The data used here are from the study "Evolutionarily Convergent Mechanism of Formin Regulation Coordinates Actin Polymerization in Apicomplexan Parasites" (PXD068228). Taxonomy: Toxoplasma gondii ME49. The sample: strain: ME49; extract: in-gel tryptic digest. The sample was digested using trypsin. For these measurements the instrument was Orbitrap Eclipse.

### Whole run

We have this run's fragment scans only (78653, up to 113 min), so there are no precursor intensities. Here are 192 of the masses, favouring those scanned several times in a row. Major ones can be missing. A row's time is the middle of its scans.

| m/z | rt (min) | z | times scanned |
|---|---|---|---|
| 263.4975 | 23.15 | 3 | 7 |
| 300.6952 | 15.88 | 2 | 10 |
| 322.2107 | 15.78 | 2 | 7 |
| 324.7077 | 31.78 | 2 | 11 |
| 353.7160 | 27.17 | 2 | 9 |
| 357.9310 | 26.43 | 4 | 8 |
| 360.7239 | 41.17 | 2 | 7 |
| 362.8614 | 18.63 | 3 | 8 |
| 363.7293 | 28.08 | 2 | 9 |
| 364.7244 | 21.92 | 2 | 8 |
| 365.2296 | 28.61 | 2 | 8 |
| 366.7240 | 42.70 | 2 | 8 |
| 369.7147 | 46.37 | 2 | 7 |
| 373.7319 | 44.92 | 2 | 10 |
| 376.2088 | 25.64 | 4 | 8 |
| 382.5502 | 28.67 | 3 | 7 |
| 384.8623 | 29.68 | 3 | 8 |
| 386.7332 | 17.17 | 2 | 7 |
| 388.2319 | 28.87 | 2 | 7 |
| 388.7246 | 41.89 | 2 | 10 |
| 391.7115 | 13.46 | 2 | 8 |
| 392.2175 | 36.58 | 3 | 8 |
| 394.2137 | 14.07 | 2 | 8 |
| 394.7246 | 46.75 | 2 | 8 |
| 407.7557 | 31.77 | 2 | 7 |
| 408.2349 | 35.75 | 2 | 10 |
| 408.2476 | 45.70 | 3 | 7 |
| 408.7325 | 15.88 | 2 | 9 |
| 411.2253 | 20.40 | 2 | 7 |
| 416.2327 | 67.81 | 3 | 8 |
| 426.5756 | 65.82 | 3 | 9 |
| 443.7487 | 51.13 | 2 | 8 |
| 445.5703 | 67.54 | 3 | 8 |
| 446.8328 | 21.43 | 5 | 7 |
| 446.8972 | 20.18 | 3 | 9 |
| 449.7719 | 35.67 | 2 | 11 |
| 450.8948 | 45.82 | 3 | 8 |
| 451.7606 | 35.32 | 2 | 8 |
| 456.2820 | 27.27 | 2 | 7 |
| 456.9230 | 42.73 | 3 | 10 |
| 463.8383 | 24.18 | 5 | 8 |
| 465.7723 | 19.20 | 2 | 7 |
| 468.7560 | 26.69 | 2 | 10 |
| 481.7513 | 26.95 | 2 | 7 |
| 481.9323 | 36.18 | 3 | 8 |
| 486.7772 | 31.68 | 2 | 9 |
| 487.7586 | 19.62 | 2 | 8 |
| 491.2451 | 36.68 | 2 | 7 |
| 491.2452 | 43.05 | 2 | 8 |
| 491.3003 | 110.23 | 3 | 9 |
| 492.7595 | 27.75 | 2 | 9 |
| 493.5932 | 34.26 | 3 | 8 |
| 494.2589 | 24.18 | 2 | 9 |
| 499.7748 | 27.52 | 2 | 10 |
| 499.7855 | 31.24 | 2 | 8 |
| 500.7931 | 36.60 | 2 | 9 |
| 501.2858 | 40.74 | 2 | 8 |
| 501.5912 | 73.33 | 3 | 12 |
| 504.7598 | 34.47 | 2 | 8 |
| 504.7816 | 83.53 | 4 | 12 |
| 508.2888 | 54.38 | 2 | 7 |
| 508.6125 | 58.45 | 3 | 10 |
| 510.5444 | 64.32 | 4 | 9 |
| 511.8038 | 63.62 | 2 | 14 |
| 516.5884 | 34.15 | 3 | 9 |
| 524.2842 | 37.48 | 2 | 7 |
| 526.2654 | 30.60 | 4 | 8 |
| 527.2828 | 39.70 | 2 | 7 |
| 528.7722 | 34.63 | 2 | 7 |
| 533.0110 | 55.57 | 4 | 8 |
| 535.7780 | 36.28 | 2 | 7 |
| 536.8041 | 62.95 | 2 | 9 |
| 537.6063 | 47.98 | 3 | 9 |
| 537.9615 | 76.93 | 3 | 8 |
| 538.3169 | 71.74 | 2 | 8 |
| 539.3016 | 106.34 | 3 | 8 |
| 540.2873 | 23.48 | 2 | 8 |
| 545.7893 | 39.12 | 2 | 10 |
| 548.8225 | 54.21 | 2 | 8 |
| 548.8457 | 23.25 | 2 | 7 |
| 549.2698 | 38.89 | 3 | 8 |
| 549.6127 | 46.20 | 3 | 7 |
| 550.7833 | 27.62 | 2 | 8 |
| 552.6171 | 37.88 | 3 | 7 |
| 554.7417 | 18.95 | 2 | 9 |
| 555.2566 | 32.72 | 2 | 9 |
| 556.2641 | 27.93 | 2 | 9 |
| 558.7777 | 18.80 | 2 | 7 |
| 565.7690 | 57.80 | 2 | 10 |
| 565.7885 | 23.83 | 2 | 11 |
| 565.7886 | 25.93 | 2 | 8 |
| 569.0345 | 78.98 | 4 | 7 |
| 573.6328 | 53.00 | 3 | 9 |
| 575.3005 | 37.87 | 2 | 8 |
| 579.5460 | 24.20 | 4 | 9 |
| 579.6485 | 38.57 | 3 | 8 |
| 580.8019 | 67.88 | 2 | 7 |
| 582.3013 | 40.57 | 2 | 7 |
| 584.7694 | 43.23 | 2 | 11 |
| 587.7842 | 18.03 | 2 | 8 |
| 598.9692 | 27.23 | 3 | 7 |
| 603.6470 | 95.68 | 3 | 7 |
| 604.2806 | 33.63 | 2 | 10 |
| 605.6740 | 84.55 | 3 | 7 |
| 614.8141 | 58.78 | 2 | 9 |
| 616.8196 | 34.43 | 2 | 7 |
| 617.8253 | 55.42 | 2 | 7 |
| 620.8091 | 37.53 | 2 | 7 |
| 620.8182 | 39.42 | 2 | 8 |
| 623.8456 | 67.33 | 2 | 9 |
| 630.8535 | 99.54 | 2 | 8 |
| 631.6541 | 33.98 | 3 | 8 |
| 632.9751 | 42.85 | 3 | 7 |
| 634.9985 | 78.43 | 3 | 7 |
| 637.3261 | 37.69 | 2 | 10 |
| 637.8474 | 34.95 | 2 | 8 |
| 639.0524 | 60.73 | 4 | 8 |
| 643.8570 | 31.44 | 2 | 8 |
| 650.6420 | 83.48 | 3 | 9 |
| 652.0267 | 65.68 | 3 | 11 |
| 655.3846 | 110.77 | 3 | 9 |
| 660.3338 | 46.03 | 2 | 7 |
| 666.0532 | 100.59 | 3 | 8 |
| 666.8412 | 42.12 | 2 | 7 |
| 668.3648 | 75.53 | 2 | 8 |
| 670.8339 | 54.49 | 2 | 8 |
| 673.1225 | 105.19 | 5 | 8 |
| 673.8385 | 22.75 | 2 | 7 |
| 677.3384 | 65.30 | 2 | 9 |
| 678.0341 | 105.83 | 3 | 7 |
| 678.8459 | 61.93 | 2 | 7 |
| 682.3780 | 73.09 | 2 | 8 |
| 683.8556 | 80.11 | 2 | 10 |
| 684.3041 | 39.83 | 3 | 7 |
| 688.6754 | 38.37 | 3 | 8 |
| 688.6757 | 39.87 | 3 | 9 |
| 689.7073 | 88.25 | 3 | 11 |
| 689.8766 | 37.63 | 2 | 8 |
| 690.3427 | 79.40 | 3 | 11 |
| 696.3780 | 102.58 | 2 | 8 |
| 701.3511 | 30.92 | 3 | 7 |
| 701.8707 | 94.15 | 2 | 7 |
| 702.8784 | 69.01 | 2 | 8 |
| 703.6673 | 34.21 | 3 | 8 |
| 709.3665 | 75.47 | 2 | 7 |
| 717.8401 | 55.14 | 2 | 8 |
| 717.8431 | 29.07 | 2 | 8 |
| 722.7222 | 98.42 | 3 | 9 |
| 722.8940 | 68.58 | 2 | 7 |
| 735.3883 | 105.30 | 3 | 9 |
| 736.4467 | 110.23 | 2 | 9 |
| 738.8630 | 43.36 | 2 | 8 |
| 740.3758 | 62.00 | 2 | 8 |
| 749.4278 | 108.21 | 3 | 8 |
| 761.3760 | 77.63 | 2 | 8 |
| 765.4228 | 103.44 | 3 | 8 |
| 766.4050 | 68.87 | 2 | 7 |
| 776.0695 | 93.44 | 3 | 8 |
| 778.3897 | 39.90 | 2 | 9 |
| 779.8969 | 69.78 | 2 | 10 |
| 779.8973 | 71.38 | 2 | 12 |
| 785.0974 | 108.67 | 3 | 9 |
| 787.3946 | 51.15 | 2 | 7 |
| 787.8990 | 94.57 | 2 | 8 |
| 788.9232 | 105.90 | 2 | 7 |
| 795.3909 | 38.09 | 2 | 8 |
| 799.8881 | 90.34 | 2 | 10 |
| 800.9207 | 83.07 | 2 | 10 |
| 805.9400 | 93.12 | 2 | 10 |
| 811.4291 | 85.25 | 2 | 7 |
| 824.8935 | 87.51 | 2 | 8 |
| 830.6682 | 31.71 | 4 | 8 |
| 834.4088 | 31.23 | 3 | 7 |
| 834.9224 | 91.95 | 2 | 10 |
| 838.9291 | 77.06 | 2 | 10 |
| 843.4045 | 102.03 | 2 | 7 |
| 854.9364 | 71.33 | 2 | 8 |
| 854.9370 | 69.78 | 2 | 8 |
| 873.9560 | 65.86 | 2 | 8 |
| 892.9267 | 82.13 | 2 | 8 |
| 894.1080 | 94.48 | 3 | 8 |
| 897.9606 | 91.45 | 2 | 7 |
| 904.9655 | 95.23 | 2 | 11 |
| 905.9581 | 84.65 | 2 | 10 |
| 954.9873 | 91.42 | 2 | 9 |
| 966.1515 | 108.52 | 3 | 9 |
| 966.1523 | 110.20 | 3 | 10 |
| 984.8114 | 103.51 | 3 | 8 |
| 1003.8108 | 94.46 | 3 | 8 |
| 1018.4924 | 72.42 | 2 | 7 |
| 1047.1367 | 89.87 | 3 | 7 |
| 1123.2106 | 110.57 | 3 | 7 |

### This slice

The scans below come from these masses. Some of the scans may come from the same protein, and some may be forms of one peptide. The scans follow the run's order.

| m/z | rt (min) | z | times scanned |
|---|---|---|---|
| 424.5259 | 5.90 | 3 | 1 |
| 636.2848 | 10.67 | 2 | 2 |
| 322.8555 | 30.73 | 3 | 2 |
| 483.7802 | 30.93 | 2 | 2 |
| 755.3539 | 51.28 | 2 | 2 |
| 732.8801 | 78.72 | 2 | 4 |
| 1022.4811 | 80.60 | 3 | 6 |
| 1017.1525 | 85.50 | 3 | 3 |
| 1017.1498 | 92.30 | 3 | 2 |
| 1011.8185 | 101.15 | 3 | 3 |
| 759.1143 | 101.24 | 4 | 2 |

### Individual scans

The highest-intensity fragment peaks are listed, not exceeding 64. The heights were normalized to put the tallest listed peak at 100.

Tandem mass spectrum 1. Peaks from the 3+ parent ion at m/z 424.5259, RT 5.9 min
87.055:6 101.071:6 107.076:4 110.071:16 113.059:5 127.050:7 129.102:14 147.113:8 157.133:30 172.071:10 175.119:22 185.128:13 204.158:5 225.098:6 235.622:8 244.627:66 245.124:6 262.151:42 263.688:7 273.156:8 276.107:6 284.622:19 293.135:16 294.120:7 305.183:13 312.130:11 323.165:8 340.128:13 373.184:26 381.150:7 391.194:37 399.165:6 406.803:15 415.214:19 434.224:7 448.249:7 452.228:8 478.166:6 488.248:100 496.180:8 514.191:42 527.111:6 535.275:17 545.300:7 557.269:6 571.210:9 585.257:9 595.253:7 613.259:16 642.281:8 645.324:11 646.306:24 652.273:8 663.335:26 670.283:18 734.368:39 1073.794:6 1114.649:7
Peptide: SSHSDVGNPESR
Certainty: very strong
Marked peaks:
87.055 6 imm N
101.071 6 n/a
107.076 4 n/a
110.071 16 imm H
113.059 5 n/a
127.050 7 n/a
129.102 14 n/a
147.113 8 n/a
157.133 30 n/a
172.071 10 internal GN
175.119 22 y1
185.128 13 n/a
204.158 5 n/a
225.098 6 internal SH
235.622 8 y4-H2O++
244.627 66 y4++
245.124 6 y2-NH3
262.151 42 y2
263.688 7 n/a
273.156 8 n/a
276.107 6 n/a
284.622 19 n/a
293.135 16 y5-NH3++
294.120 7 b3-H2O
305.183 13 n/a
312.130 11 b3
323.165 8 n/a
340.128 13 internal HSD
373.184 26 y3-H2O
381.150 7 b4-H2O
391.194 37 y3
399.165 6 b4
406.803 15 n/a
415.214 19 n/a
434.224 7 n/a
448.249 7 n/a
452.228 8 n/a
478.166 6 n/a
488.248 100 y4
496.180 8 b5-H2O
514.191 42 b5
527.111 6 n/a
535.275 17 n/a
545.300 7 n/a
557.269 6 n/a
571.210 9 n/a
585.257 9 y5-NH3
595.253 7 b6-H2O
613.259 16 b6
642.281 8 y6-NH3
645.324 11 n/a
646.306 24 n/a
652.273 8 b7-H2O
663.335 26 n/a
670.283 18 b7
734.368 39 n/a
1073.794 6 n/a
1114.649 7 n/a
Looks chimeric with: LAQTEGTK, charge 2, m/z 424.23; its peaks: 147.11: y1, 185.13: b2, 305.18: y3, 434.22: y4, 535.28: y5, 663.34: y6, 734.37: y7

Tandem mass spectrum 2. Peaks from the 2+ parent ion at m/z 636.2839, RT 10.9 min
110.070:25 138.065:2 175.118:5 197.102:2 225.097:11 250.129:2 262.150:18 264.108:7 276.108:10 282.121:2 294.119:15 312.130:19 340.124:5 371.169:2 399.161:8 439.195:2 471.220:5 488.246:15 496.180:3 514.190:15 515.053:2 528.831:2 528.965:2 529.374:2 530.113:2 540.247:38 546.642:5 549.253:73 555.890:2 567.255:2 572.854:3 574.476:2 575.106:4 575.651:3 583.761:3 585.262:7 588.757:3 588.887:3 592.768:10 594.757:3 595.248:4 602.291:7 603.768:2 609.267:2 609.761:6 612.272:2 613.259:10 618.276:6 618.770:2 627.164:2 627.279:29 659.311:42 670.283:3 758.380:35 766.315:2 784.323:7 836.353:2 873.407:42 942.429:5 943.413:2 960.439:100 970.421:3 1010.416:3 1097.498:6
Same neutral mass as scan 1, in a different charge state, but 5 min later. Shared peaks include that scan's b3, b4, b5, b6, b7, y1, y2 and y4.
Peptide: SSHSDVGNPESR
Certainty: very strong
Marked peaks:
110.070 25 imm H
138.065 2 n/a
175.118 5 y1
197.102 2 internal SH-CO
225.097 11 internal SH
250.129 2 n/a
262.150 18 y2
264.108 7 n/a
276.108 10 n/a
282.121 2 n/a
294.119 15 b3-H2O
312.130 19 b3
340.124 5 internal HSD
371.169 2 a4
399.161 8 b4
439.195 2 internal HSDV
471.220 5 y4-NH3
488.246 15 y4
496.180 3 b5-H2O
514.190 15 b5
515.053 2 n/a
528.831 2 n/a
528.965 2 n/a
529.374 2 n/a
530.113 2 n/a
540.247 38 y10-H2O++
546.642 5 n/a
549.253 73 y10++
555.890 2 n/a
567.255 2 n/a
572.854 3 n/a
574.476 2 n/a
575.106 4 n/a
575.651 3 n/a
583.761 3 y11-H2O++
585.262 7 y5-NH3
588.757 3 n/a
588.887 3 n/a
592.768 10 y11++
594.757 3 n/a
595.248 4 b6-H2O
602.291 7 y5
603.768 2 n/a
609.267 2 n/a
609.761 6 n/a
612.272 2 n/a
613.259 10 b6
618.276 6 n/a
618.770 2 n/a
627.164 2 n/a
627.279 29 prec-H2O++
659.311 42 y6
670.283 3 b7
758.380 35 y7
766.315 2 b8-H2O
784.323 7 b8
836.353 2 n/a
873.407 42 y8
942.429 5 y9-H2O
943.413 2 y9-NH3
960.439 100 y9
970.421 3 n/a
1010.416 3 b10
1097.498 6 y10

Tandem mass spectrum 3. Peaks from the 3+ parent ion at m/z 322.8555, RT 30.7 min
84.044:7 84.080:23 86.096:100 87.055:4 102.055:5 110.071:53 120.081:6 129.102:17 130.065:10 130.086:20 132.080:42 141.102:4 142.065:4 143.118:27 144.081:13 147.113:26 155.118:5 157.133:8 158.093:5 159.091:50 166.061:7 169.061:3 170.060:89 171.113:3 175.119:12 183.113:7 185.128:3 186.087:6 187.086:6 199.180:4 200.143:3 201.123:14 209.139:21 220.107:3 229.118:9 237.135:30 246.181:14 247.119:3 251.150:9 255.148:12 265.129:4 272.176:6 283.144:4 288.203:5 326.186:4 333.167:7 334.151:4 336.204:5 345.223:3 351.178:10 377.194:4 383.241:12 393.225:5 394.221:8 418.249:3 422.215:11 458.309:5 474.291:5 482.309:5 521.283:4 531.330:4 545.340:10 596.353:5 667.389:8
Peptide: WIANVHVK
Certainty: very strong
Marked peaks:
84.044 7 n/a
84.080 23 imm K-NH3
86.096 100 imm L/I
87.055 4 imm N
102.055 5 n/a
110.071 53 imm H
120.081 6 n/a
129.102 17 y1-H2O
130.065 10 n/a
130.086 20 y1-NH3
132.080 42 n/a
141.102 4 n/a
142.065 4 n/a
143.118 27 n/a
144.081 13 n/a
147.113 26 y1
155.118 5 n/a
157.133 8 n/a
158.093 5 n/a
159.091 50 imm W
166.061 7 n/a
169.061 3 n/a
170.060 89 n/a
171.113 3 n/a
175.119 12 n/a
183.113 7 n/a
185.128 3 n/a
186.087 6 n/a
187.086 6 n/a
199.180 4 n/a
200.143 3 n/a
201.123 14 n/a
209.139 21 n/a
220.107 3 n/a
229.118 9 n/a
237.135 30 n/a
246.181 14 y2
247.119 3 n/a
251.150 9 n/a
255.148 12 n/a
265.129 4 n/a
272.176 6 a2
283.144 4 n/a
288.203 5 n/a
326.186 4 n/a
333.167 7 n/a
334.151 4 n/a
336.204 5 internal VHV
345.223 3 n/a
351.178 10 internal NVH
377.194 4 n/a
383.241 12 y3
393.225 5 n/a
394.221 8 n/a
418.249 3 n/a
422.215 11 internal ANVH
458.309 5 n/a
474.291 5 n/a
482.309 5 y4
521.283 4 n/a
531.330 4 n/a
545.340 10 n/a
596.353 5 y5
667.389 8 y6

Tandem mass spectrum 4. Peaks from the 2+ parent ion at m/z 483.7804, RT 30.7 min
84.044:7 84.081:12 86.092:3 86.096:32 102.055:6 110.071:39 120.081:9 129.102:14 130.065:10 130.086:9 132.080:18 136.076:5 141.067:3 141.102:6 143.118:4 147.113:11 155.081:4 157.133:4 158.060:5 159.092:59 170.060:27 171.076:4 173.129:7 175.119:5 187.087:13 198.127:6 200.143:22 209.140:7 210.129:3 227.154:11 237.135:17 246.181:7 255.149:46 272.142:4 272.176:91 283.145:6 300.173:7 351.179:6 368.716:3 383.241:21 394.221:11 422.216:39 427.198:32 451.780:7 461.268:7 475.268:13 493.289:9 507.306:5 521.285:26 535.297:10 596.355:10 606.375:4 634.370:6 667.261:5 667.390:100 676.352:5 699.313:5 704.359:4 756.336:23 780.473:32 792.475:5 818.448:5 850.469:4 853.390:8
The same neutral mass as scan 3, in a different charge state and at about the same time. Shared peaks include that scan's y1, y2, y3, y5 and y6.
Peptide: WIANVHVK
Certainty: very strong
Marked peaks:
84.044 7 n/a
84.081 12 imm K-NH3
86.092 3 n/a
86.096 32 imm L/I
102.055 6 n/a
110.071 39 imm H
120.081 9 n/a
129.102 14 y1-H2O
130.065 10 n/a
130.086 9 y1-NH3
132.080 18 n/a
136.076 5 n/a
141.067 3 n/a
141.102 6 n/a
143.118 4 n/a
147.113 11 y1
155.081 4 n/a
157.133 4 n/a
158.060 5 n/a
159.092 59 imm W
170.060 27 n/a
171.076 4 n/a
173.129 7 n/a
175.119 5 n/a
187.087 13 n/a
198.127 6 n/a
200.143 22 n/a
209.140 7 internal VH-CO
210.129 3 n/a
227.154 11 n/a
237.135 17 internal VH
246.181 7 y2
255.149 46 n/a
272.142 4 n/a
272.176 91 a2
283.145 6 n/a
300.173 7 b2
351.179 6 internal NVH
368.716 3 n/a
383.241 21 y3
394.221 11 n/a
422.216 39 internal ANVH
427.198 32 n/a
451.780 7 n/a
461.268 7 n/a
475.268 13 prec-NH3++
493.289 9 n/a
507.306 5 n/a
521.285 26 n/a
535.297 10 n/a
596.355 10 y5
606.375 4 n/a
634.370 6 n/a
667.261 5 n/a
667.390 100 y6
676.352 5 n/a
699.313 5 n/a
704.359 4 b6-NH3
756.336 23 n/a
780.473 32 y7
792.475 5 n/a
818.448 5 n/a
850.469 4 n/a
853.390 8 n/a

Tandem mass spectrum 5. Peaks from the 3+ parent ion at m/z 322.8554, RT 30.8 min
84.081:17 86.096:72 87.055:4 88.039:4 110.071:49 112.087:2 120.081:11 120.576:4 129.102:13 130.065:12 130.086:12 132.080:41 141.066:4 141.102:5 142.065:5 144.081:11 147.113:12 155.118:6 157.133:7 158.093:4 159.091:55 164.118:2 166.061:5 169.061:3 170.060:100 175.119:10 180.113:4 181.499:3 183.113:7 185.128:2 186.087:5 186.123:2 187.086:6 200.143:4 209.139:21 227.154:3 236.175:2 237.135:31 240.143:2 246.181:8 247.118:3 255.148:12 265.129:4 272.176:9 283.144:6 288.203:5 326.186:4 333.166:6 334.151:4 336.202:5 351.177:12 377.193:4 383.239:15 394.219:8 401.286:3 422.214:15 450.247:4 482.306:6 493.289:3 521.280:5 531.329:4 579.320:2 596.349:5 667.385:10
Same precursor as scan 3 and at about the same time. Recurring here: that scan's y1, y2, y3, y4, y5 and y6.
Peptide: WIANVHVK
Certainty: very strong
Marked peaks:
84.081 17 imm K-NH3
86.096 72 imm L/I
87.055 4 imm N
88.039 4 n/a
110.071 49 imm H
112.087 2 n/a
120.081 11 n/a
120.576 4 n/a
129.102 13 y1-H2O
130.065 12 n/a
130.086 12 y1-NH3
132.080 41 n/a
141.066 4 n/a
141.102 5 n/a
142.065 5 n/a
144.081 11 n/a
147.113 12 y1
155.118 6 n/a
157.133 7 n/a
158.093 4 n/a
159.091 55 imm W
164.118 2 n/a
166.061 5 n/a
169.061 3 n/a
170.060 100 n/a
175.119 10 n/a
180.113 4 n/a
181.499 3 n/a
183.113 7 n/a
185.128 2 n/a
186.087 5 n/a
186.123 2 n/a
187.086 6 n/a
200.143 4 n/a
209.139 21 n/a
227.154 3 n/a
236.175 2 n/a
237.135 31 n/a
240.143 2 n/a
246.181 8 y2
247.118 3 n/a
255.148 12 n/a
265.129 4 n/a
272.176 9 a2
283.144 6 n/a
288.203 5 n/a
326.186 4 n/a
333.166 6 n/a
334.151 4 n/a
336.202 5 internal VHV
351.177 12 internal NVH
377.193 4 n/a
383.239 15 y3
394.219 8 n/a
401.286 3 n/a
422.214 15 internal ANVH
450.247 4 internal NVHV
482.306 6 y4
493.289 3 n/a
521.280 5 n/a
531.329 4 n/a
579.320 2 y5-NH3
596.349 5 y5
667.385 10 y6

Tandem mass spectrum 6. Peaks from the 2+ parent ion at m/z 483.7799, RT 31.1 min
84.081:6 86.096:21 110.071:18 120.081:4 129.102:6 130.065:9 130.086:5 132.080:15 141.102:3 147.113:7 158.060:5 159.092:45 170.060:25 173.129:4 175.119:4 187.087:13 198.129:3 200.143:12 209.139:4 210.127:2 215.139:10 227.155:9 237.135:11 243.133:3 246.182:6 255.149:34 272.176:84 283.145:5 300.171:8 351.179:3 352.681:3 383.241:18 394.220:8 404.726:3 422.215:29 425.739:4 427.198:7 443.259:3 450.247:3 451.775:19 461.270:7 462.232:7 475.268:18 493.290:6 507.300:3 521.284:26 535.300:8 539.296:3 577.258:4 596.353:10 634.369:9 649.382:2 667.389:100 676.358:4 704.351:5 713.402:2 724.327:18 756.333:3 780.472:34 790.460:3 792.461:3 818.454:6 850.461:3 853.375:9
Same neutral mass as scan 3, in a different charge state and at about the same time. Recurring here: that scan's y1, y2, y3, y5 and y6.
Peptide: WIANVHVK
Certainty: very strong
Marked peaks:
84.081 6 imm K-NH3
86.096 21 imm L/I
110.071 18 imm H
120.081 4 n/a
129.102 6 y1-H2O
130.065 9 n/a
130.086 5 y1-NH3
132.080 15 n/a
141.102 3 n/a
147.113 7 y1
158.060 5 n/a
159.092 45 imm W
170.060 25 n/a
173.129 4 n/a
175.119 4 n/a
187.087 13 n/a
198.129 3 n/a
200.143 12 n/a
209.139 4 internal VH-CO
210.127 2 n/a
215.139 10 n/a
227.155 9 n/a
237.135 11 internal VH
243.133 3 n/a
246.182 6 y2
255.149 34 n/a
272.176 84 a2
283.145 5 n/a
300.171 8 b2
351.179 3 internal NVH
352.681 3 b6-NH3++
383.241 18 y3
394.220 8 n/a
404.726 3 n/a
422.215 29 internal ANVH
425.739 4 n/a
427.198 7 n/a
443.259 3 n/a
450.247 3 internal NVHV
451.775 19 n/a
461.270 7 n/a
462.232 7 n/a
475.268 18 prec-NH3++
493.290 6 n/a
507.300 3 n/a
521.284 26 n/a
535.300 8 n/a
539.296 3 n/a
577.258 4 n/a
596.353 10 y5
634.369 9 n/a
649.382 2 n/a
667.389 100 y6
676.358 4 n/a
704.351 5 b6-NH3
713.402 2 n/a
724.327 18 n/a
756.333 3 n/a
780.472 34 y7
790.460 3 n/a
792.461 3 n/a
818.454 6 n/a
850.461 3 n/a
853.375 9 n/a
Looks chimeric with: LEFDEGTR, charge 2, m/z 483.73; its peaks: 175.12: y1, 243.13: b2, 462.23: y4, 577.26: y5, 724.33: y6, 853.38: y7

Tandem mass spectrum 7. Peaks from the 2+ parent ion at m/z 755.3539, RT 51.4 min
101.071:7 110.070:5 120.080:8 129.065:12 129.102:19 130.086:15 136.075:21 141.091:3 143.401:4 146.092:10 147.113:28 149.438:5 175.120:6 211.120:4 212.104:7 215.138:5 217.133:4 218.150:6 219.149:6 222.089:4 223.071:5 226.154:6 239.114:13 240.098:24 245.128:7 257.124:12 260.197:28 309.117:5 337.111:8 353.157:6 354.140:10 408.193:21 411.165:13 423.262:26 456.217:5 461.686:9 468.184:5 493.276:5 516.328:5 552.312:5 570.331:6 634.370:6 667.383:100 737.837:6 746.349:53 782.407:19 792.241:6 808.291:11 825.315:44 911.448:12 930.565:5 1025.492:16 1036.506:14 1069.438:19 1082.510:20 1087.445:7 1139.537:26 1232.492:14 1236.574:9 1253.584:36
Peptide: QQNGGNEDPFYIK
Certainty: very strong
Marked peaks:
101.071 7 a1
110.070 5 n/a
120.080 8 imm F
129.065 12 n/a
129.102 19 y1-H2O
130.086 15 y1-NH3
136.075 21 imm Y
141.091 3 n/a
143.401 4 n/a
146.092 10 n/a
147.113 28 y1
149.438 5 n/a
175.120 6 n/a
211.120 4 n/a
212.104 7 n/a
215.138 5 n/a
217.133 4 internal PF-CO
218.150 6 n/a
219.149 6 n/a
222.089 4 n/a
223.071 5 n/a
226.154 6 n/a
239.114 13 b2-H2O
240.098 24 b2-NH3
245.128 7 internal PF
257.124 12 b2
260.197 28 y2
309.117 5 n/a
337.111 8 n/a
353.157 6 b3-H2O
354.140 10 b3-NH3
408.193 21 internal PFY
411.165 13 b4-NH3
423.262 26 y3
456.217 5 n/a
461.686 9 n/a
468.184 5 b5-NH3
493.276 5 n/a
516.328 5 n/a
552.312 5 n/a
570.331 6 y4
634.370 6 n/a
667.383 100 y5
737.837 6 n/a
746.349 53 prec-H2O++
782.407 19 y6
792.241 6 n/a
808.291 11 n/a
825.315 44 b8-H2O
911.448 12 y7
930.565 5 n/a
1025.492 16 y8
1036.506 14 n/a
1069.438 19 b10-H2O
1082.510 20 y9
1087.445 7 b10
1139.537 26 y10
1232.492 14 b11-H2O
1236.574 9 n/a
1253.584 36 y11

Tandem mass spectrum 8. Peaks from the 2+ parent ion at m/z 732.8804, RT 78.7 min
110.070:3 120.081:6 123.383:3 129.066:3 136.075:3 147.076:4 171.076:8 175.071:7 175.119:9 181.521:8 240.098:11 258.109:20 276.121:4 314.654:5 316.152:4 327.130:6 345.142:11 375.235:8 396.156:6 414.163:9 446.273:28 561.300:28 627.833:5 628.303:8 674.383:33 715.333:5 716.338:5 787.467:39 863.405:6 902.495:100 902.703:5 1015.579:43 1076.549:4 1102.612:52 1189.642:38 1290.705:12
Peptide: SSTSSIDLLDASLR
Certainty: very strong
Marked peaks:
110.070 3 n/a
120.081 6 n/a
123.383 3 n/a
129.066 3 n/a
136.075 3 n/a
147.076 4 a2
171.076 8 n/a
175.071 7 b2
175.119 9 y1
181.521 8 n/a
240.098 11 n/a
258.109 20 b3-H2O
276.121 4 b3
314.654 5 n/a
316.152 4 internal SID
327.130 6 n/a
345.142 11 b4-H2O
375.235 8 y3
396.156 6 n/a
414.163 9 n/a
446.273 28 y4
561.300 28 y5
627.833 5 n/a
628.303 8 n/a
674.383 33 y6
715.333 5 n/a
716.338 5 n/a
787.467 39 y7
863.405 6 n/a
902.495 100 y8
902.703 5 n/a
1015.579 43 y9
1076.549 4 n/a
1102.612 52 y10
1189.642 38 y11
1290.705 12 n/a

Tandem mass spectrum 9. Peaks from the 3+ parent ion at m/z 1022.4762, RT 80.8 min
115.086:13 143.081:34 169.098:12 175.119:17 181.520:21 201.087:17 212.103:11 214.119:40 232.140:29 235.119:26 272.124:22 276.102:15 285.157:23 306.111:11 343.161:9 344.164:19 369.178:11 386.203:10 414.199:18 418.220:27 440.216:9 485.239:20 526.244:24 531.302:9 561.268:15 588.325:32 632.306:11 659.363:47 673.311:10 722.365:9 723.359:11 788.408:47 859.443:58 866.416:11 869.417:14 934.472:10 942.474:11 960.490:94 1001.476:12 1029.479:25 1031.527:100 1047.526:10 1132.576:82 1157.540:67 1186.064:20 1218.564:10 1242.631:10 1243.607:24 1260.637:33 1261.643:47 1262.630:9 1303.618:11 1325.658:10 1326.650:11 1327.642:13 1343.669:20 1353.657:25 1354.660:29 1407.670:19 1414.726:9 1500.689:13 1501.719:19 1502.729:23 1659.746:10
Peptide: AAAAEAFPHYQPVM[Oxidation]SAM[Oxidation]QTATAEAGLWGR
Certainty: very strong
Marked peaks:
115.086 13 a2
143.081 34 b2
169.098 12 n/a
175.119 17 y1
181.520 21 n/a
201.087 17 internal AE
212.103 11 n/a
214.119 40 b3
232.140 29 y2
235.119 26 internal PH
272.124 22 internal AAE
276.102 15 internal M[Oxidation]Q
285.157 23 b4
306.111 11 internal M[Oxidation]SA
343.161 9 internal AAAE
344.164 19 internal PVM[Oxidation]
369.178 11 n/a
386.203 10 a5
414.199 18 b5
418.220 27 y3
440.216 9 n/a
485.239 20 b6
526.244 24 internal PHYQ
531.302 9 y4
561.268 15 n/a
588.325 32 y5
632.306 11 b7
659.363 47 y6
673.311 10 n/a
722.365 9 internal PHYQPV
723.359 11 n/a
788.408 47 y7
859.443 58 y8
866.416 11 b9
869.417 14 n/a
934.472 10 n/a
942.474 11 y9-H2O
960.490 94 y9
1001.476 12 n/a
1029.479 25 b10
1031.527 100 y10
1047.526 10 n/a
1132.576 82 y11
1157.540 67 b11
1186.064 20 n/a
1218.564 10 n/a
1242.631 10 y12-H2O
1243.607 24 y12-NH3
1260.637 33 y12
1261.643 47 y12 M+1
1262.630 9 n/a
1303.618 11 n/a
1325.658 10 a13
1326.650 11 n/a
1327.642 13 n/a
1343.669 20 y13-CH4SO
1353.657 25 b13
1354.660 29 b13 M+1
1407.670 19 y13
1414.726 9 n/a
1500.689 13 b14
1501.719 19 n/a
1502.729 23 n/a
1659.746 10 n/a

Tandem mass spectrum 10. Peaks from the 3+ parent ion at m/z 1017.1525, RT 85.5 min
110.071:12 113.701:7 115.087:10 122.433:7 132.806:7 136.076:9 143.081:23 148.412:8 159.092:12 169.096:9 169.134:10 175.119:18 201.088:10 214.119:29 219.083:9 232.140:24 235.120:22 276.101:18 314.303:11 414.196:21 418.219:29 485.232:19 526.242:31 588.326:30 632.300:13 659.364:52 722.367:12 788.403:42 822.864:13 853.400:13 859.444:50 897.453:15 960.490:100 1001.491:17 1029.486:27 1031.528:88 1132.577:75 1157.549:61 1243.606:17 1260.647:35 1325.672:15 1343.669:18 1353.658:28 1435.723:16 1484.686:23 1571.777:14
Against scan 9, this peptide measures about 15.97 Da lighter. Recurring here: scan 9's y5, y6, y7, y8, y9, y10, y11 and y12. Moved by the same mass: that scan's b14 to 1484.69.
Peptide: AAAAEAFPHYQPVMSAM[Oxidation]QTATAEAGLWGR
Certainty: moderate
Lower-ranked matches: AAAAEAFPHYQPVM[Oxidation]SAMQTATAEAGLWGR, very weak
Marked peaks, taking the likeliest candidate:
110.071 12 imm H
113.701 7 n/a
115.087 10 a2
122.433 7 n/a
132.806 7 n/a
136.076 9 imm Y
143.081 23 b2
148.412 8 n/a
159.092 12 imm W
169.096 9 n/a
169.134 10 n/a
175.119 18 y1
201.088 10 internal AE
214.119 29 b3
219.083 9 n/a
232.140 24 y2
235.120 22 internal PH
276.101 18 internal M[Oxidation]Q
314.303 11 n/a
414.196 21 b5
418.219 29 y3
485.232 19 b6
526.242 31 internal PHYQ
588.326 30 y5
632.300 13 b7
659.364 52 y6
722.367 12 internal PHYQPV
788.403 42 y7
822.864 13 n/a
853.400 13 n/a
859.444 50 y8
897.453 15 n/a
960.490 100 y9
1001.491 17 a10
1029.486 27 b10
1031.528 88 y10
1132.577 75 y11
1157.549 61 b11
1243.606 17 y12-NH3
1260.647 35 y12
1325.672 15 a13
1343.669 18 y13-CH4SO
1353.658 28 b13
1435.723 16 n/a
1484.686 23 b14
1571.777 14 n/a

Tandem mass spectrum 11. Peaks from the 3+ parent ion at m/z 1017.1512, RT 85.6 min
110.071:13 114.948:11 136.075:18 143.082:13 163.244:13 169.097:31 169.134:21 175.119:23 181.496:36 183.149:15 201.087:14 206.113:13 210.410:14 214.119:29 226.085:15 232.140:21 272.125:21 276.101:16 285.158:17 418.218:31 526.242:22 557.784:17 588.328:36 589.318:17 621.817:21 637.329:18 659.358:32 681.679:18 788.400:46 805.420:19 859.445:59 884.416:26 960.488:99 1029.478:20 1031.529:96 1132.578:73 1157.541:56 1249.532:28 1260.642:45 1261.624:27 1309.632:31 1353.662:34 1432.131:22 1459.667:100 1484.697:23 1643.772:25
Compared with scan 9, the neutral mass is about 15.97 Da lighter. Shared peaks include scan 9's y5, y6, y7, y8, y9, y10, y11 and y12. Shifted by that mass: that scan's b14 to 1484.70.
Peptide: AAAAEAFPHYQPVMSAM[Oxidation]QTATAEAGLWGR
Certainty: strong
Lower-ranked matches: AAAAEAFPHYQPVM[Oxidation]SAMQTATAEAGLWGR, very weak
Marked peaks, taking the likeliest candidate:
110.071 13 imm H
114.948 11 n/a
136.075 18 imm Y
143.082 13 b2
163.244 13 n/a
169.097 31 n/a
169.134 21 n/a
175.119 23 y1
181.496 36 n/a
183.149 15 n/a
201.087 14 internal AE
206.113 13 n/a
210.410 14 n/a
214.119 29 b3
226.085 15 n/a
232.140 21 y2
272.125 21 internal AAE
276.101 16 internal M[Oxidation]Q
285.158 17 b4
418.218 31 y3
526.242 22 internal PHYQ
557.784 17 y11-H2O++
588.328 36 y5
589.318 17 n/a
621.817 21 y12-H2O++
637.329 18 n/a
659.358 32 y6
681.679 18 n/a
788.400 46 y7
805.420 19 n/a
859.445 59 y8
884.416 26 n/a
960.488 99 y9
1029.478 20 b10
1031.529 96 y10
1132.578 73 y11
1157.541 56 b11
1249.532 28 n/a
1260.642 45 y12
1261.624 27 n/a
1309.632 31 y24-H2O++
1353.662 34 b13
1432.131 22 n/a
1459.667 100 n/a
1484.697 23 b14
1643.772 25 n/a

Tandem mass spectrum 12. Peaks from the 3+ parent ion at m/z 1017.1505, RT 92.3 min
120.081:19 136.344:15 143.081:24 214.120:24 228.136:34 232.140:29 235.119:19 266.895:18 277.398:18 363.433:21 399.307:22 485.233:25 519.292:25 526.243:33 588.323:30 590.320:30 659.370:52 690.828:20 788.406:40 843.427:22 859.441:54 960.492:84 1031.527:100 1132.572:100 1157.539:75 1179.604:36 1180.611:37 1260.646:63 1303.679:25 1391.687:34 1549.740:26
Same precursor as scan 11, but 7 min later. A modification may sit on another residue here, which would move the fragments between the two sites. Recurring here: that scan's y5, y6, y7, y8, y9, y10, y11 and y12.
Peptide: AAAAEAFPHYQPVM[Oxidation]SAMQTATAEAGLWGR
Certainty: strong
Marked peaks:
120.081 19 imm F
136.344 15 n/a
143.081 24 b2
214.120 24 b3
228.136 34 n/a
232.140 29 y2
235.119 19 internal PH
266.895 18 n/a
277.398 18 n/a
363.433 21 n/a
399.307 22 n/a
485.233 25 b6
519.292 25 n/a
526.243 33 internal PHYQ
588.323 30 y5
590.320 30 n/a
659.370 52 y6
690.828 20 n/a
788.406 40 y7
843.427 22 n/a
859.441 54 y8
960.492 84 y9
1031.527 100 y10
1132.572 100 y11
1157.539 75 b11
1179.604 36 n/a
1180.611 37 n/a
1260.646 63 y12
1303.679 25 n/a
1391.687 34 y13
1549.740 26 y15

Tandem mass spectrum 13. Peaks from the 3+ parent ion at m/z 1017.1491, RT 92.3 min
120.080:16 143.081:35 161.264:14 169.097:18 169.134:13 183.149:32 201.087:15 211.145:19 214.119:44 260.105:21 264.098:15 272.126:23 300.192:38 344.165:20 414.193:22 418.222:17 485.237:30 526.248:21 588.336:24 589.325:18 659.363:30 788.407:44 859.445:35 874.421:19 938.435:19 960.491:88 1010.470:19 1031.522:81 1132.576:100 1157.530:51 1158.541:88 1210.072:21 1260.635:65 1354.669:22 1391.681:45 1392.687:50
Same precursor as scan 12 and at about the same time. Recurring here: scan 12's y6, y7, y8, y9, y10, y11, y12 and y13.
Peptide: AAAAEAFPHYQPVM[Oxidation]SAMQTATAEAGLWGR
Certainty: strong
Lower-ranked matches: AAAAEAFPHYQPVMSAM[Oxidation]QTATAEAGLWGR, very weak
Marked peaks, taking the likeliest candidate:
120.080 16 imm F
143.081 35 b2
161.264 14 n/a
169.097 18 n/a
169.134 13 n/a
183.149 32 n/a
201.087 15 internal AE
211.145 19 n/a
214.119 44 b3
260.105 21 internal MQ
264.098 15 n/a
272.126 23 internal AAE
300.192 38 n/a
344.165 20 internal PVM[Oxidation]
414.193 22 n/a
418.222 17 y3
485.237 30 b6
526.248 21 n/a
588.336 24 n/a
589.325 18 n/a
659.363 30 y6
788.407 44 y7
859.445 35 y8
874.421 19 n/a
938.435 19 y18-NH3++
960.491 88 y9
1010.470 19 n/a
1031.522 81 y10
1132.576 100 y11
1157.530 51 b11
1158.541 88 n/a
1210.072 21 n/a
1260.635 65 y12
1354.669 22 n/a
1391.681 45 y13
1392.687 50 y13 M+1

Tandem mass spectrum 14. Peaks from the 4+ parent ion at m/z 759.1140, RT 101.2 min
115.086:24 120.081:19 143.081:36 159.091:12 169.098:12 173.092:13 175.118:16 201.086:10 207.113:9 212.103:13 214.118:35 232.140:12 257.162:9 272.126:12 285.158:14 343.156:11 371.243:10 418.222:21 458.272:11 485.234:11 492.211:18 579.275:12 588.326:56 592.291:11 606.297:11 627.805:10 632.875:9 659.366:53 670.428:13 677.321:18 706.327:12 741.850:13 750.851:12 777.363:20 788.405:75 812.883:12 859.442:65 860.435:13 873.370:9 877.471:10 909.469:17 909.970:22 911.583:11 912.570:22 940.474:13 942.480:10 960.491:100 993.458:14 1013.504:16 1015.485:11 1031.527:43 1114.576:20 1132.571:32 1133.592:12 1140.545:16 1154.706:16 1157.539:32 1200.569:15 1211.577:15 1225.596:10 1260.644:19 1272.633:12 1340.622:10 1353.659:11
Against scan 13, this peptide measures about 16.00 Da lighter. The peaks in common include that scan's y3, y6, y7, y8, y9, y10, y11 and y12.
Peptide: AAAAEAFPHYQPVMSAMQTATAEAGLWGR
Certainty: very strong
Marked peaks:
115.086 24 a2
120.081 19 imm F
143.081 36 b2
159.091 12 imm W
169.098 12 n/a
173.092 13 internal TA
175.118 16 y1
201.086 10 internal AE
207.113 9 n/a
212.103 13 n/a
214.118 35 b3
232.140 12 y2
257.162 9 a4
272.126 12 internal AAE
285.158 14 b4
343.156 11 n/a
371.243 10 n/a
418.222 21 y3
458.272 11 n/a
485.234 11 b6
492.211 18 n/a
579.275 12 b11++
588.326 56 y5
592.291 11 n/a
606.297 11 n/a
627.805 10 b12++
632.875 9 n/a
659.366 53 y6
670.428 13 n/a
677.321 18 b13++
706.327 12 n/a
741.850 13 n/a
750.851 12 n/a
777.363 20 b15-H2O++
788.405 75 y7
812.883 12 b16-H2O++
859.442 65 y8
860.435 13 n/a
873.370 9 n/a
877.471 10 n/a
909.469 17 n/a
909.970 22 n/a
911.583 11 n/a
912.570 22 n/a
940.474 13 n/a
942.480 10 y9-H2O
960.491 100 y9
993.458 14 b19-NH3++
1013.504 16 y10-H2O
1015.485 11 n/a
1031.527 43 y10
1114.576 20 y11-H2O
1132.571 32 y11
1133.592 12 n/a
1140.545 16 n/a
1154.706 16 n/a
1157.539 32 b11
1200.569 15 n/a
1211.577 15 n/a
1225.596 10 n/a
1260.644 19 y12
1272.633 12 n/a
1340.622 10 n/a
1353.659 11 b13

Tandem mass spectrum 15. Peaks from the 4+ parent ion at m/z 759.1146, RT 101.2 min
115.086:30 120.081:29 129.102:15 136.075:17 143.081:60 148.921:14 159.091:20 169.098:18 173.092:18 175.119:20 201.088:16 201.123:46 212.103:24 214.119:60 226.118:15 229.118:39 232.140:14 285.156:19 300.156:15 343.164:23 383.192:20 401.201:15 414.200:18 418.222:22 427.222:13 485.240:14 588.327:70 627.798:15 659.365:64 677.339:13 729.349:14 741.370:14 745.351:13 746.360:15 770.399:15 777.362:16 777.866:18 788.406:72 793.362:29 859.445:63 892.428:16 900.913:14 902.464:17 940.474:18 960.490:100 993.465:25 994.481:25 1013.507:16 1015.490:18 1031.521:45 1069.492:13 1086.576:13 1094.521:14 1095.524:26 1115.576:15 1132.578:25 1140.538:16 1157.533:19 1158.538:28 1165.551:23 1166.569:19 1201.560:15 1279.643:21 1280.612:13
Same precursor as scan 14 and at about the same time. Recurring here: that scan's y3, y5, y6, y7, y8, y9, y10 and y11.
Peptide: AAAAEAFPHYQPVMSAMQTATAEAGLWGR
Certainty: very strong
Marked peaks:
115.086 30 a2
120.081 29 imm F
129.102 15 n/a
136.075 17 imm Y
143.081 60 b2
148.921 14 n/a
159.091 20 imm W
169.098 18 n/a
173.092 18 internal TA
175.119 20 y1
201.088 16 internal AE
201.123 46 n/a
212.103 24 n/a
214.119 60 b3
226.118 15 internal QP
229.118 39 n/a
232.140 14 y2
285.156 19 b4
300.156 15 n/a
343.164 23 internal AAAE
383.192 20 n/a
401.201 15 y3-NH3
414.200 18 b5
418.222 22 y3
427.222 13 n/a
485.240 14 b6
588.327 70 y5
627.798 15 b12++
659.365 64 y6
677.339 13 b13++
729.349 14 b8
741.370 14 n/a
745.351 13 n/a
746.360 15 n/a
770.399 15 y7-H2O
777.362 16 b15-H2O++
777.866 18 b15-NH3++
788.406 72 y7
793.362 29 n/a
859.445 63 y8
892.428 16 n/a
900.913 14 n/a
902.464 17 n/a
940.474 18 n/a
960.490 100 y9
993.465 25 b19-NH3++
994.481 25 y19-NH3++
1013.507 16 y10-H2O
1015.490 18 n/a
1031.521 45 y10
1069.492 13 n/a
1086.576 13 n/a
1094.521 14 n/a
1095.524 26 n/a
1115.576 15 n/a
1132.578 25 y11
1140.538 16 n/a
1157.533 19 b11
1158.538 28 n/a
1165.551 23 n/a
1166.569 19 n/a
1201.560 15 y22++
1279.643 21 n/a
1280.612 13 n/a

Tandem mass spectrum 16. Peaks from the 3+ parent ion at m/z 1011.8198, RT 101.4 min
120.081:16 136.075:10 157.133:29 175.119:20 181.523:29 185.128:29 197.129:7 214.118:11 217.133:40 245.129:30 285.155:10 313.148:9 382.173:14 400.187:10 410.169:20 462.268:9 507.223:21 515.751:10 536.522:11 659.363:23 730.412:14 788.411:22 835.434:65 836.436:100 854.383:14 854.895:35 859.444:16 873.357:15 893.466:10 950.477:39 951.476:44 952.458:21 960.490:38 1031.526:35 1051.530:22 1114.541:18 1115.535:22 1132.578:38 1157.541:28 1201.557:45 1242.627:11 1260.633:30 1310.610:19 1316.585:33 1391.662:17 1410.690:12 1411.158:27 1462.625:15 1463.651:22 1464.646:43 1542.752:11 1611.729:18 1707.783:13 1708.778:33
The same neutral mass as scan 15, at another charge and at about the same time. The peaks in common include scan 15's y1, y6, y7, y8, y9, y10, y11 and y22++.
Peptide: AAAAEAFPHYQPVMSAMQTATAEAGLWGR
Certainty: very strong
Marked peaks:
120.081 16 imm F
136.075 10 imm Y
157.133 29 n/a
175.119 20 y1
181.523 29 n/a
185.128 29 n/a
197.129 7 n/a
214.118 11 b3
217.133 40 n/a
245.129 30 n/a
285.155 10 b4
313.148 9 n/a
382.173 14 n/a
400.187 10 n/a
410.169 20 n/a
462.268 9 n/a
507.223 21 n/a
515.751 10 n/a
536.522 11 n/a
659.363 23 y6
730.412 14 n/a
788.411 22 y7
835.434 65 n/a
836.436 100 n/a
854.383 14 n/a
854.895 35 n/a
859.444 16 y8
873.357 15 n/a
893.466 10 n/a
950.477 39 n/a
951.476 44 n/a
952.458 21 n/a
960.490 38 y9
1031.526 35 y10
1051.530 22 n/a
1114.541 18 n/a
1115.535 22 y11-NH3
1132.578 38 y11
1157.541 28 b11
1201.557 45 y22++
1242.627 11 y12-H2O
1260.633 30 y12
1310.610 19 y24++
1316.585 33 n/a
1391.662 17 y13
1410.690 12 y26++
1411.158 27 n/a
1462.625 15 n/a
1463.651 22 n/a
1464.646 43 n/a
1542.752 11 n/a
1611.729 18 n/a
1707.783 13 n/a
1708.778 33 n/a

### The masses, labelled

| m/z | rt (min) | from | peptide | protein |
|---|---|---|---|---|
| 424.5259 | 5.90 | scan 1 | SSHSDVGNPESR | Uncharacterized protein (S8EUV4) |
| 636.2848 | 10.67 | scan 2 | SSHSDVGNPESR | Uncharacterized protein (S8EUV4) |
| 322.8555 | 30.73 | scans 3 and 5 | WIANVHVK | Uncharacterized protein (S8EUV4) |
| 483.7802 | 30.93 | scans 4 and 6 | WIANVHVK | Uncharacterized protein (S8EUV4) |
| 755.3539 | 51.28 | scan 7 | QQNGGNEDPFYIK | Uncharacterized protein (S8EUV4) |
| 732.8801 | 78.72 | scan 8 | SSTSSIDLLDASLR | Uncharacterized protein (S8EUV4) |
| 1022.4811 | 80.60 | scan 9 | AAAAEAFPHYQPVM[Oxidation]SAM[Oxidation]QTATAEAGLWGR | Uncharacterized protein (S8EUV4) |
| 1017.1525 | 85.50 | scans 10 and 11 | AAAAEAFPHYQPVMSAM[Oxidation]QTATAEAGLWGR (site uncertain) | Uncharacterized protein (S8EUV4) |
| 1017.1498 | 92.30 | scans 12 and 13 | AAAAEAFPHYQPVM[Oxidation]SAMQTATAEAGLWGR | Uncharacterized protein (S8EUV4) |
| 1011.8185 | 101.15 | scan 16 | AAAAEAFPHYQPVMSAMQTATAEAGLWGR | Uncharacterized protein (S8EUV4) |
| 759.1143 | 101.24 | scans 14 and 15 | AAAAEAFPHYQPVMSAMQTATAEAGLWGR | Uncharacterized protein (S8EUV4) |

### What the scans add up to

- Scans 1, 2, 3, 4, 5, 6, 7, 8, 9, 10, 11, 12, 13, 14, 15 and 16: 5 peptides of Uncharacterized protein (TGME49_217680, S8EUV4). These scans cover residues 1567-1595, 1605-1612, 1616-1641 and 1661-1673 of its 2234 residues.